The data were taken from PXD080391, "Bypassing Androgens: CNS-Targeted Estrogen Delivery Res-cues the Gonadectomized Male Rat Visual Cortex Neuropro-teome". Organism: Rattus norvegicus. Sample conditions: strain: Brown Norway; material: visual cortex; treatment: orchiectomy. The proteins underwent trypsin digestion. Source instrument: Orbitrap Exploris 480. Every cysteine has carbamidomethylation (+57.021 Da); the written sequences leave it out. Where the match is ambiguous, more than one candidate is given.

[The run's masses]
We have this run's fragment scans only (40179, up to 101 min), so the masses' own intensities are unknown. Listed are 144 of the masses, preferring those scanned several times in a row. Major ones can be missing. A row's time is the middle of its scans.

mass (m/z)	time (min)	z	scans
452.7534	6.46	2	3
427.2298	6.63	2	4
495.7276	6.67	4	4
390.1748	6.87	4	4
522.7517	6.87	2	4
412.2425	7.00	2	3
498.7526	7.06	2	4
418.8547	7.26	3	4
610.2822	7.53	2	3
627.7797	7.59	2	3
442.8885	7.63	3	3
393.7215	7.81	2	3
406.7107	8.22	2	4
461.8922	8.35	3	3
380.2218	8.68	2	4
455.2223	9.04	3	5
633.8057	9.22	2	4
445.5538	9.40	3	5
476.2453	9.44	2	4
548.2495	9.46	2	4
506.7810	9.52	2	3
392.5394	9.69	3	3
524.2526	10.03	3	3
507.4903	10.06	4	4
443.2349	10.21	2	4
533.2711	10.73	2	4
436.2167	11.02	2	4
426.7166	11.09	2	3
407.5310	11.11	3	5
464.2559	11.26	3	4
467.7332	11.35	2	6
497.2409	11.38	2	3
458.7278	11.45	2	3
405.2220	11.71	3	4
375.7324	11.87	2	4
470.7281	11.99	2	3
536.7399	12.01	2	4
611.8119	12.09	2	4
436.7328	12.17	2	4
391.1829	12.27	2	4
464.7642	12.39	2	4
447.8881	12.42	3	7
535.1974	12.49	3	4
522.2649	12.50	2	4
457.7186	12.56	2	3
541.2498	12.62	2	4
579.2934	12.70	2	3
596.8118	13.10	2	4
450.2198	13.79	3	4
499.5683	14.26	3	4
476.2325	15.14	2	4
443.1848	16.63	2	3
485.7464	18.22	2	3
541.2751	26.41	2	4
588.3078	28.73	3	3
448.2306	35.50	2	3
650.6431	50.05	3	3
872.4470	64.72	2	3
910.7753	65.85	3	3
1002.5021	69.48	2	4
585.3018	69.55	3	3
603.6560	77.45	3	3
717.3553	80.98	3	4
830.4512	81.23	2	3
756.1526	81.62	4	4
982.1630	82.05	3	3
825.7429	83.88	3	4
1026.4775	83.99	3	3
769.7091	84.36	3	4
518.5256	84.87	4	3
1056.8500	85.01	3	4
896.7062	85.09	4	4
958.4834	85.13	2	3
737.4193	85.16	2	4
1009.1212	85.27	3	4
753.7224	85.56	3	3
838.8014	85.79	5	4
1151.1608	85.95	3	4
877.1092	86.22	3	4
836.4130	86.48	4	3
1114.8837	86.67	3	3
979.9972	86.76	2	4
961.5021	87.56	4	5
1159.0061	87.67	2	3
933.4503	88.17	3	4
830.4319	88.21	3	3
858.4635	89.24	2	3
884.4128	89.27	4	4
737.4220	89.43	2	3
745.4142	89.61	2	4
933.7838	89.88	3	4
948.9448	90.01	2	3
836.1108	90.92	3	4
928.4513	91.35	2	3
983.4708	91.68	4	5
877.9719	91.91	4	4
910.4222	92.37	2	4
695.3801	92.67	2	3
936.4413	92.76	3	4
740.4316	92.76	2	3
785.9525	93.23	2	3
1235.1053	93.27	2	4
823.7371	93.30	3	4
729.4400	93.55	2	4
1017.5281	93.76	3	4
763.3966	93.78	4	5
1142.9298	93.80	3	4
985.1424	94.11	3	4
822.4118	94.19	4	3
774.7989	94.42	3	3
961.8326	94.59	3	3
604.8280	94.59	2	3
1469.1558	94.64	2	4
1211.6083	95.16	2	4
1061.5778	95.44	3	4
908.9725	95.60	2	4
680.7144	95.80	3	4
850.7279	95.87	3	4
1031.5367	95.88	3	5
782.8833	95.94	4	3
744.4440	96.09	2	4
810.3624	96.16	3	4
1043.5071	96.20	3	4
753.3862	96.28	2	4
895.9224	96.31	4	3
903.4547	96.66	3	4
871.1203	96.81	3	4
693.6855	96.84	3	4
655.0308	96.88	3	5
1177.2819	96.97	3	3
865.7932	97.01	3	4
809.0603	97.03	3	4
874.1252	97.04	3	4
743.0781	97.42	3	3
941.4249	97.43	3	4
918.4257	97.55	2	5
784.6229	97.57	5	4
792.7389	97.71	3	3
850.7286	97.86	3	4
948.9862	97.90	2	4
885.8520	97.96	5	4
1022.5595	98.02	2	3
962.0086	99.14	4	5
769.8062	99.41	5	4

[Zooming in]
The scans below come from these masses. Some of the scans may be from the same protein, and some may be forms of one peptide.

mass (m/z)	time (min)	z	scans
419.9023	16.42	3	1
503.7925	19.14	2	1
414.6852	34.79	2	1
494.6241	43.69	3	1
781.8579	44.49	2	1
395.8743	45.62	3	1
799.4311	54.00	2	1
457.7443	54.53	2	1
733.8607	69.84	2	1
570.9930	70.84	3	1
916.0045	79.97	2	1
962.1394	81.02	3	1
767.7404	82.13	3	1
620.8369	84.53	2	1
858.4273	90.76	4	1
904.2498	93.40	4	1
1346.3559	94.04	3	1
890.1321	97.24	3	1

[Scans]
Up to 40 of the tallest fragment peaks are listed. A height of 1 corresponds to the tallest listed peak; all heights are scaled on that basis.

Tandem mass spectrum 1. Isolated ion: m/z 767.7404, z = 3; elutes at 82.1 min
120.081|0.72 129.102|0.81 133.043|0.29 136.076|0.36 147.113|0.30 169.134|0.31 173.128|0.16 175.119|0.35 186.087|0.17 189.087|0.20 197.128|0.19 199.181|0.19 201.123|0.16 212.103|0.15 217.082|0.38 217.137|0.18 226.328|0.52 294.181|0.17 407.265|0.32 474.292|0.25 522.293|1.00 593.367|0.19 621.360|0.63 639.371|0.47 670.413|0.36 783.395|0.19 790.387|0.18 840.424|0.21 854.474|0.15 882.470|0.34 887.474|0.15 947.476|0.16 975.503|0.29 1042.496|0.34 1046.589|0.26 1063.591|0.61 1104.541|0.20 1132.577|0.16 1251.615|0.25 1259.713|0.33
Fragment ions: imm F (120.08) | y12-H2O++ (621.36) | y10 (1063.59) | y1 (175.12) | b8 (882.47) | b9 (1042.50) | y12 (1259.71) | imm C(cam) (133.04) | b7 (783.40) | a8 (854.47)
Possible identities:
1. ARPEELSVCPVSGGLSNLLFR | probable
Apparently also in the isolation window: TDMFQTVDLFEGKDMAAVQR/3 at m/z 768.03, with b2 (217.08) | y7 (790.39) | y9 (975.50) | y10 (1104.54) | y11 (1251.62)

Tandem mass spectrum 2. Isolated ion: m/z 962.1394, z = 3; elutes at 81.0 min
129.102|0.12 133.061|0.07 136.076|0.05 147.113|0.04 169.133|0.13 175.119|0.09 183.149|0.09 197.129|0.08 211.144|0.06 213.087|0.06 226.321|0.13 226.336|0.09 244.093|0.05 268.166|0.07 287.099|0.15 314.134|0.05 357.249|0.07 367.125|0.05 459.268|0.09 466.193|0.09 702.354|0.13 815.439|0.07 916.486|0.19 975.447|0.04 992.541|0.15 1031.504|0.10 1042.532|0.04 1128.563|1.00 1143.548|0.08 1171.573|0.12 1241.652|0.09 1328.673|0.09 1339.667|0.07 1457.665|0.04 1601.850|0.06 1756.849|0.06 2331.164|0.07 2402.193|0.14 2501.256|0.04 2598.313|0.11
Fragment ions: y10 (1128.56) | y8 (916.49) | b3 (287.10) | y21 (2402.19) | int PV-CO (169.13) | y6 (702.35) | y23 (2598.31) | y9 (1031.50) | int LP-CO (183.15) | y12 (1328.67) | b5-NH3 (466.19) | y4 (459.27) | y1 (175.12) | y11 (1241.65) | int PV (197.13) | y20 (2331.16) | int PVA (268.17) | y7 (815.44) | b16 (1756.85) | int PD (213.09) | int LP (211.14) | b4-NH3 (367.13) | int PDT (314.13) | int EN (244.09) | b13 (1457.67) | y22 (2501.26)
Possible identities:
1. N[Deamidated]GNPVAENFRVEEVSLPDTINEGQVR | possible
2. NGN[Deamidated]PVAENFRVEEVSLPDTINEGQVR | unlikely
Same sequence; the site is what is uncertain.

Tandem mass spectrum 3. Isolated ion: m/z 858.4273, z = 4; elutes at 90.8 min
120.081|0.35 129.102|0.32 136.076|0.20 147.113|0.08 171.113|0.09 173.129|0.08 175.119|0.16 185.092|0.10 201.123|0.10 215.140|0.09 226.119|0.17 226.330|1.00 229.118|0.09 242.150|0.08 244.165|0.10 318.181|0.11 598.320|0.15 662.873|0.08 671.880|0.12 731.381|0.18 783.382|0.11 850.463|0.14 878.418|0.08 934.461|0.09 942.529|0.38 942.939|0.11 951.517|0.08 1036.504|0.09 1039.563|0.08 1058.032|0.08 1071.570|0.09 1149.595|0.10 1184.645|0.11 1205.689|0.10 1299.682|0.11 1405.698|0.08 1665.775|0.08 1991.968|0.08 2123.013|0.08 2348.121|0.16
Fragment ions: imm Y (136.08) | y1 (175.12) | y19 (2348.12) | b5 (598.32) | y19+++ (783.38) | y16 (1991.97) | b2 (242.15) | y11 (1405.70) | y17 (2123.01) | y13 (1665.78)
Possible identities:
1. QIQDLPSTSLPQMNLVEMYSLKDEMNHLR | probable

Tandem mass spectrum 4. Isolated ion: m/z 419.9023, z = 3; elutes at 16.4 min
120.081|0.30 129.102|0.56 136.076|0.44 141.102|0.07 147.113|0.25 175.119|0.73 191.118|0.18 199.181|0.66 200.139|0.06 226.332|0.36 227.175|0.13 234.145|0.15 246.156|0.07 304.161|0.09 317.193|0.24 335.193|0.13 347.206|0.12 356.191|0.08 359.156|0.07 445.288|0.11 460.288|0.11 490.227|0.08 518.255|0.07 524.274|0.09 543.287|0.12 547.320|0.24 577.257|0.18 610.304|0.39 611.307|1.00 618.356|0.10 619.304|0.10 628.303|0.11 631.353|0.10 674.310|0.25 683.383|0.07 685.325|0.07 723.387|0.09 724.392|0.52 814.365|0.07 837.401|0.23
Fragment ions: y1 (175.12) | y5 (547.32) | y3 (347.21) | b4 (543.29) | y4 (460.29) | y6 (618.36) | b6++ (356.19)
Possible identities:
1. RKEEPASLATR | confident

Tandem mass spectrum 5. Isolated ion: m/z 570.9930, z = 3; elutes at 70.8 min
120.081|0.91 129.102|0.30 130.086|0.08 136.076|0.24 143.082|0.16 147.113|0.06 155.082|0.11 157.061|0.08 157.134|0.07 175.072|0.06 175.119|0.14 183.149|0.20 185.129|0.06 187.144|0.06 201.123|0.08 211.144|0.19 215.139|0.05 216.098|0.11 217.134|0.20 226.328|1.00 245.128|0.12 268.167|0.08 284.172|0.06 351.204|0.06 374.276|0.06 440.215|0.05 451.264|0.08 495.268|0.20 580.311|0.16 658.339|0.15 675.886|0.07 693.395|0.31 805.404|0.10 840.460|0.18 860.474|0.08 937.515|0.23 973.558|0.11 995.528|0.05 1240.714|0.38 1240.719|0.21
Fragment ions: y11 (1240.71) | y1-H2O (129.10) | b2 (143.08) | y8 (973.56) | y1-NH3 (130.09) | y7 (860.47) | y12-H2O++ (675.89) | y1 (147.11) | y3 (374.28)
Possible identities:
1. AAISQPGILEDLEKVK | probable

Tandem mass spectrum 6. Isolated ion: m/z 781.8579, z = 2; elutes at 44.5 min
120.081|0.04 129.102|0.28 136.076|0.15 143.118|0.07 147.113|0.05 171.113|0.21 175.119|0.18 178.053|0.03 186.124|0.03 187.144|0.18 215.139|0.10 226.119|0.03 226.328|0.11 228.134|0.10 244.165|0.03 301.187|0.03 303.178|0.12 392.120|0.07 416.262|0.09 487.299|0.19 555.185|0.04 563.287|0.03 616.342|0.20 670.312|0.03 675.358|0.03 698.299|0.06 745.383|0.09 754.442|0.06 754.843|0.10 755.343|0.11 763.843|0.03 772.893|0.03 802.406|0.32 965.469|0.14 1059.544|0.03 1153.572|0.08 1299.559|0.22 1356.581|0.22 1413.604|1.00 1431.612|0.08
Fragment ions: b2 (171.11) | y1 (175.12) | y2 (303.18) | y3 (416.26) | y12-H2O (1431.61) | a2 (143.12)
Possible identities:
1. IGDELDNNM[Oxidation]ELQR | probable

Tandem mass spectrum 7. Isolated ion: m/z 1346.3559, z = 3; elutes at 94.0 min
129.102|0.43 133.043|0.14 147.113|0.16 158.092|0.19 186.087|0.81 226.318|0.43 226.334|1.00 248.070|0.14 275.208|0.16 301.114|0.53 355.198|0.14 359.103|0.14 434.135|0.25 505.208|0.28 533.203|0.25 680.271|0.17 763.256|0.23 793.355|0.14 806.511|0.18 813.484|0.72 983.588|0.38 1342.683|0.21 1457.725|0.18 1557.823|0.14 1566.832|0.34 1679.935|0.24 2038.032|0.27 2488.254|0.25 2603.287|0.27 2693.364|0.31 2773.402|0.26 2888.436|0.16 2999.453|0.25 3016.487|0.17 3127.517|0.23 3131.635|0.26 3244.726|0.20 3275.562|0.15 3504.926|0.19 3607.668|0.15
Fragment ions: y7 (813.48) | y1-H2O (129.10) | y9 (983.59) | a5 (505.21) | y18 (2038.03) | y28 (3131.64) | b5 (533.20) | b4 (434.14) | y12 (1342.68) | y29 (3244.73) | y13 (1457.73) | b6 (680.27) | y1 (147.11) | b7 (793.36) | b3-H2O (359.10) | y28-NH3++ (1557.82) | b2 (248.07) | int PEK (355.20) | a1 (133.04)
Possible identities:
1. CSEGVFLLTTTPRPVIVEPLEQLDDEDGLPEKLAQK | probable

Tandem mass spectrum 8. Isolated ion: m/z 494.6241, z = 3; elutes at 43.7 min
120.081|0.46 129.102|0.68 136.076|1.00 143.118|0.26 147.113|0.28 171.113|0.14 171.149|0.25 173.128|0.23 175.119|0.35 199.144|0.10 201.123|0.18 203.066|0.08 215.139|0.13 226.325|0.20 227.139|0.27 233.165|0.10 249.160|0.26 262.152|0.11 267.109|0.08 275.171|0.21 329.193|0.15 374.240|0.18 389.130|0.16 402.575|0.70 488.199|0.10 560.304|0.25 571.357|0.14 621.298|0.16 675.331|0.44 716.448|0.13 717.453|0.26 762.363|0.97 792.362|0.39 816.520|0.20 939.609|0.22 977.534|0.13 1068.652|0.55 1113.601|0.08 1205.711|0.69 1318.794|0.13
Fragment ions: imm Y (136.08) | y10+++ (402.58) | y10 (1205.71) | y9 (1068.65) | y1 (175.12) | a2 (249.16) | y8 (939.61) | y5 (571.36) | y11 (1318.79) | y2 (262.15)
Possible identities:
1. YLHEVLRPVISR | confident

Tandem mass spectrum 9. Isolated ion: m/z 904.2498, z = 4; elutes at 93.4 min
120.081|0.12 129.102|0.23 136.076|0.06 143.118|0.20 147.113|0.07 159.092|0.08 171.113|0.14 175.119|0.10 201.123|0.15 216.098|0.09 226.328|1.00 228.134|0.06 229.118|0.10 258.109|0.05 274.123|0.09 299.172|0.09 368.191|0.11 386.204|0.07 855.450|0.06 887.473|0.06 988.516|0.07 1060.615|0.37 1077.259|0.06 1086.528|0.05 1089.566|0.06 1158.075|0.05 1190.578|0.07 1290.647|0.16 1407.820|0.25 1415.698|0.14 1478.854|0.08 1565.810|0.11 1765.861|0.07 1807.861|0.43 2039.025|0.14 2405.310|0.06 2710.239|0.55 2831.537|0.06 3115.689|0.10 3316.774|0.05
Fragment ions: y9 (1060.62) | y12 (1407.82) | a2 (143.12) | b2 (171.11) | imm F (120.08) | b4-H2O (368.19) | y1 (175.12) | y28 (3115.69) | b3 (299.17) | y13 (1478.85) | imm W (159.09) | b4 (386.20) | y25 (2831.54) | y21 (2405.31)
Possible identities:
1. AVQSIGNLGQQLGQGKEQWLAPLHPFLLQSISR | probable

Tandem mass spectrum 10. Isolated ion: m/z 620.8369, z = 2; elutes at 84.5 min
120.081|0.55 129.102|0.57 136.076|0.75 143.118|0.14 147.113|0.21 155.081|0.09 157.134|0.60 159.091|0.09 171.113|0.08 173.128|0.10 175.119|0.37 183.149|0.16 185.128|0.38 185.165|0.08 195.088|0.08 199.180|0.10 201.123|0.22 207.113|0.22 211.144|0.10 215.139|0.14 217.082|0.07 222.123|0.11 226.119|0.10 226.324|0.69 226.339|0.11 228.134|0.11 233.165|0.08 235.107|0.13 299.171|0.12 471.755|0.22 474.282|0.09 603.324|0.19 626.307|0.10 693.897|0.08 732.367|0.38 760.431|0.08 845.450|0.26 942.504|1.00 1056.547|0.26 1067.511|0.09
Fragment ions: y7 (942.50) | a2 (157.13) | y5 (732.37) | b2 (185.13) | y1 (175.12) | y6 (845.45) | y8 (1056.55) | y7++ (471.76) | y4 (603.32) | int PL-CO (183.15) | b3 (299.17) | int LN (228.13) | int PL (211.14) | imm W (159.09) | y3 (474.28)
Possible identities:
1. ALNPLEEWLR | confident

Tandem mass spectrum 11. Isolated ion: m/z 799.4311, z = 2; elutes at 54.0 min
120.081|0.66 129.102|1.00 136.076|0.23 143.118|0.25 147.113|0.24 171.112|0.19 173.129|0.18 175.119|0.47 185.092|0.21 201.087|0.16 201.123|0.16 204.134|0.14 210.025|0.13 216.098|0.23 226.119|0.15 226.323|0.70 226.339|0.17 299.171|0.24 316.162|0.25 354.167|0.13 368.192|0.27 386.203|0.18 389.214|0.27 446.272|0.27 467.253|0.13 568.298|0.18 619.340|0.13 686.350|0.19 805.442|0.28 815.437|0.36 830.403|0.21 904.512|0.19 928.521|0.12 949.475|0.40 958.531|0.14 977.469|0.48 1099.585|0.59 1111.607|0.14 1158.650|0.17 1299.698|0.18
Relative to scan 9, the neutral mass is about 2016.12 Da lighter. The peaks in common include scan 9's b2, b3 and b4. Moved by the same mass: that scan's y28 to 1099.59 (y11 here).
Fragment ions: y1-H2O (129.10) | y11 (1099.59) | y8 (815.44) | y4 (389.21) | b4-H2O (368.19) | a2 (143.12) | y1 (147.11) | b3 (299.17) | b2 (171.11) | y13 (1299.70) | b4 (386.20) | y2 (204.13) | y9 (928.52)
Possible identities:
1. AVQSIGNLGQQLGQGK | probable

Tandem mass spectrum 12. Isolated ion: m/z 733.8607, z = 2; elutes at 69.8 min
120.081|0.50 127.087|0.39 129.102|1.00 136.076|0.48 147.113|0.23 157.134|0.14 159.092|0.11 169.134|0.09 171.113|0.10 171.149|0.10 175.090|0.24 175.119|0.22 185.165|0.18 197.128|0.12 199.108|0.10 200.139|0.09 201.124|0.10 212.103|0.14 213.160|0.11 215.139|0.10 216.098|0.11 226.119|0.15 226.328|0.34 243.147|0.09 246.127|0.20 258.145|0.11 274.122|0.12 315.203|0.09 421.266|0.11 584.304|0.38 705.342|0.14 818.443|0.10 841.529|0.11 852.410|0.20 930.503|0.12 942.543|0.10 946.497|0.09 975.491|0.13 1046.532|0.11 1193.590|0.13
Fragment ions: imm F (120.08) | y1 (175.12) | a2 (246.13) | y9 (975.49) | y11 (1193.59) | b2 (274.12) | y10 (1046.53)
Possible identities:
1. CLFASGSPFEPVR | probable

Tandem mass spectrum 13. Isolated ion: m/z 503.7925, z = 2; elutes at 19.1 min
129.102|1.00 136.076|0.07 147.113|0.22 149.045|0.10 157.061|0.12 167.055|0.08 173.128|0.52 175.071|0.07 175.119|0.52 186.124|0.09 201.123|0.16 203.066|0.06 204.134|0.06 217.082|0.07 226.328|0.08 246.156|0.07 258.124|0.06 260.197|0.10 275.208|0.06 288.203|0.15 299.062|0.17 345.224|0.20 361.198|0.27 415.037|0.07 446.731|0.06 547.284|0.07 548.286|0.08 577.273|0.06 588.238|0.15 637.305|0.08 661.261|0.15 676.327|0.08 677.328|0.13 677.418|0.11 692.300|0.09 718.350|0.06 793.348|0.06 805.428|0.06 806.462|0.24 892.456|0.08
Fragment ions: y1-H2O (129.10) | a2 (173.13) | y7 (806.46) | y1 (147.11) | b2 (201.12) | y6 (677.42) | y2 (275.21)
Possible identities:
1. SLETSTIKK | confident

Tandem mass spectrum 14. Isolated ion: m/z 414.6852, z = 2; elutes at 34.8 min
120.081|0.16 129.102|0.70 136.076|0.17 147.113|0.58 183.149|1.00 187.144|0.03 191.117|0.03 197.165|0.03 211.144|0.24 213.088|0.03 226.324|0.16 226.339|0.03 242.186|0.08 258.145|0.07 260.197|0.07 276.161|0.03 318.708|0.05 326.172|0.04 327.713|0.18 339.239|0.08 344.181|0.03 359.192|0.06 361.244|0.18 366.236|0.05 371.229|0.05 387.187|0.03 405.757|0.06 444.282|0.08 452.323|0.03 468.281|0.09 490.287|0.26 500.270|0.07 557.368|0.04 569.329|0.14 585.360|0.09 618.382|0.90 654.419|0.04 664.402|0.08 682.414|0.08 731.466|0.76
Fragment ions: y1-H2O (129.10) | y1 (147.11)
Possible identities:
1. HGGGGGDSGK | possible

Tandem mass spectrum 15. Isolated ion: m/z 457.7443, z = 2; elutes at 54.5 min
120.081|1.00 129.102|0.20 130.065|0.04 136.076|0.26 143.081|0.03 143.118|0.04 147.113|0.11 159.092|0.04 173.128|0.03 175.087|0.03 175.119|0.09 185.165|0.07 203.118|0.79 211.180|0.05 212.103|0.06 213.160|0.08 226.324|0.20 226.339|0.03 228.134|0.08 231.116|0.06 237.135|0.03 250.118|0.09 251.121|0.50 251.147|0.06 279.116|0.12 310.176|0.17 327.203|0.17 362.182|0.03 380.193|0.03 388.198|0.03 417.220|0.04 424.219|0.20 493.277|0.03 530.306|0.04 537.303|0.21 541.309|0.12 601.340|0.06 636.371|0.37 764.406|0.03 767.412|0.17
Fragment ions: imm F (120.08) | a2 (251.12) | y5 (636.37) | imm Y (136.08) | y4 (537.30) | y1-H2O (129.10) | y3 (424.22) | y2 (310.18) | y6 (767.41) | int VLN (327.20) | b2 (279.12) | y1 (147.11) | int LN (228.13) | int VL (213.16) | int VL-CO (185.17) | int MV (231.12)
Possible identities:
1. FMVLNYK | confident
Apparently also in the isolation window: HLEIIYAINQR/3 at m/z 457.26, with y1 (175.12) | b3 (380.19) | y3 (417.22) | b4 (493.28) | y4 (530.31) | y5 (601.34) | y6 (764.41)

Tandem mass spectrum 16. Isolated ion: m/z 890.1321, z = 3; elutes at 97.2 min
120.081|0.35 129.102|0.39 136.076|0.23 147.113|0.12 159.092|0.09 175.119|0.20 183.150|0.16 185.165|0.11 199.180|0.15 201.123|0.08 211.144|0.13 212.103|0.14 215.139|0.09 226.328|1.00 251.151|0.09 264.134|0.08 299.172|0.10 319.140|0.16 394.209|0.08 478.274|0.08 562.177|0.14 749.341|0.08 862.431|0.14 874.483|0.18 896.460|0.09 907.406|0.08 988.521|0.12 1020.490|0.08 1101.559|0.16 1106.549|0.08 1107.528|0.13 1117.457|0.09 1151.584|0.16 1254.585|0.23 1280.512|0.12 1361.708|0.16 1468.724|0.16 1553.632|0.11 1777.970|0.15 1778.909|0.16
Fragment ions: imm F (120.08) | imm Y (136.08) | y1 (175.12) | y7 (874.48) | y9 (1151.58) | y11 (1361.71) | b7 (862.43) | y8 (988.52) | b9 (1106.55) | b6 (749.34)
Possible identities:
1. KNYVEDIPFLSPIYNPQEVFVR at M+1 | probable

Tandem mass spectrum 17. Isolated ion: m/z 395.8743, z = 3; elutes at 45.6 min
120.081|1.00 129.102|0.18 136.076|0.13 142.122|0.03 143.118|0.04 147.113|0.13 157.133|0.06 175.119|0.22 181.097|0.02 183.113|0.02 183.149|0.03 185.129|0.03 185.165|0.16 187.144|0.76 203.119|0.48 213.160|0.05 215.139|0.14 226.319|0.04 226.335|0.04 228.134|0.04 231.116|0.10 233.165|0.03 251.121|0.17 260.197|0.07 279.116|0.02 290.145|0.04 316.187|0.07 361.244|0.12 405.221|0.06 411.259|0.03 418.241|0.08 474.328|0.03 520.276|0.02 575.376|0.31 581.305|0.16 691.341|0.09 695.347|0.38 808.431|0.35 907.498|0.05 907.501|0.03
Compared with scan 15, the neutral mass is about 271.13 Da heavier. Shared peaks include that scan's b2. Moved by the same mass: scan 15's y1 to 418.24 (y3 here), y2 to 581.31 (y4 here), y3 to 695.35 (y5 here), y4 to 808.43 (y6 here), y5 to 907.50 (y7 here).
Fragment ions: imm F (120.08) | y5 (695.35) | y6 (808.43) | y1 (175.12) | a2 (251.12) | y4 (581.31) | int VL-CO (185.17) | imm Y (136.08) | int MV (231.12) | y3 (418.24) | int VL (213.16) | int LN (228.13) | y2 (290.15) | y7 (907.50) | b2 (279.12)
Possible identities:
1. FMVLNYKDR | confident
Apparently also in the isolation window: TITITLK/2 at m/z 395.26, with y1 (147.11) | b2 (215.14) | y2 (260.20) | b3 (316.19) | y3 (361.24) | y4 (474.33) | y5 (575.38)

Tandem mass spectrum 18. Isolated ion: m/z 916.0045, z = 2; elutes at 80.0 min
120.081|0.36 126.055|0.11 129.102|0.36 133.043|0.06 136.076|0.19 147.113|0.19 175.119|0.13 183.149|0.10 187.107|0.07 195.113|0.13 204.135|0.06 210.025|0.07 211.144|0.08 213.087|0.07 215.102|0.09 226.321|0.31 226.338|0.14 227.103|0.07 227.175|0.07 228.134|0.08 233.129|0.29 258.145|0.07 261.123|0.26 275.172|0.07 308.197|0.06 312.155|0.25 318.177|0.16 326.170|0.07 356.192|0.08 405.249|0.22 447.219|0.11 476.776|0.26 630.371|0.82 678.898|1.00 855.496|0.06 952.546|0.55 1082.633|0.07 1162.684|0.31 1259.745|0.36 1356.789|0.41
Fragment ions: y13++ (678.90) | y12++ (630.37) | y9 (952.55) | y13 (1356.79) | y1-H2O (129.10) | y12 (1259.75) | y11 (1162.68) | int PY-CO (233.13) | y9++ (476.78) | int PY (261.12) | b3 (312.16) | int PPPL (405.25) | imm Y (136.08) | y1 (147.11) | int PP (195.11) | int PL-CO (183.15) | b2 (215.10) | int PL (211.14) | y2-NH3 (258.15) | y2 (275.17) | a2 (187.11) | y8 (855.50) | int PPL (308.20)
Possible identities:
1. DVPYPPPLPPAVEAIQK | confident

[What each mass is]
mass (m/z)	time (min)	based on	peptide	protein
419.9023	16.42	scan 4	RKEEPASLATR	Rasal1
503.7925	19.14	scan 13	SLETSTIKK	Rasal1
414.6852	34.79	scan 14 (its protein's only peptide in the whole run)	HGGGGGDSGK (uncertain)	Kcnc3, if the peptide is right (rests on one peptide)
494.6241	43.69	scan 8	YLHEVLRPVISR	Rasal1
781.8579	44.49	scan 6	IGDELDNNM[Oxidation]ELQR	Apoptosis regulator BAX (A6JB36)
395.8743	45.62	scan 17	FMVLNYKDR	Ptgr2
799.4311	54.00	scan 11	AVQSIGNLGQQLGQGK	Rasal1
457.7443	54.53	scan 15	FMVLNYK	Ptgr2
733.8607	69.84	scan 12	CLFASGSPFEPVR	Me2
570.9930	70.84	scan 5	AAISQPGILEDLEKVK	Acp6
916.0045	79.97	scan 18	DVPYPPPLPPAVEAIQK	Ptgr2
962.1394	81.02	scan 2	N[Deamidated]GNPVAENFRVEEVSLPDTINEGQVR (site uncertain)	Ptgr2
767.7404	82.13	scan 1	ARPEELSVCPVSGGLSNLLFR	Chkb
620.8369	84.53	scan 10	ALNPLEEWLR	Vars1
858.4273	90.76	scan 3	QIQDLPSTSLPQMNLVEMYSLKDEMNHLR	Chkb
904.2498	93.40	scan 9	AVQSIGNLGQQLGQGKEQWLAPLHPFLLQSISR	Rasal1
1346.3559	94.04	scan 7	CSEGVFLLTTTPRPVIVEPLEQLDDEDGLPEKLAQK	Sfpq
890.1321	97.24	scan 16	KNYVEDIPFLSPIYNPQEVFVR at M+1	Acp6

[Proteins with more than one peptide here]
- Scans 1 and 3: 2 peptides of Choline/ethanolamine kinase (Chkb, O54783). These scans cover residues 64-84 and 198-226 of its 394 residues.
- Scans 2, 15, 17 and 18: 4 peptides of Prostaglandin reductase 2 (Ptgr2, Q5BK81). These scans cover residues 15-40, 262-278 and 287-295 of its 351 residues.
- Scans 4, 8, 9, 11 and 13: 5 peptides of RAS protein activator like 1 (Rasal1, D3ZHY9). These scans cover residues 166-174, 361-372, 504-536 and 575-585 of its 801 residues.
- Scans 5 and 16: 2 peptides of Lysophosphatidic acid phosphatase type 6 (Acp6, F6Q1U6). These scans cover residues 129-150 and 208-223 of its 413 residues.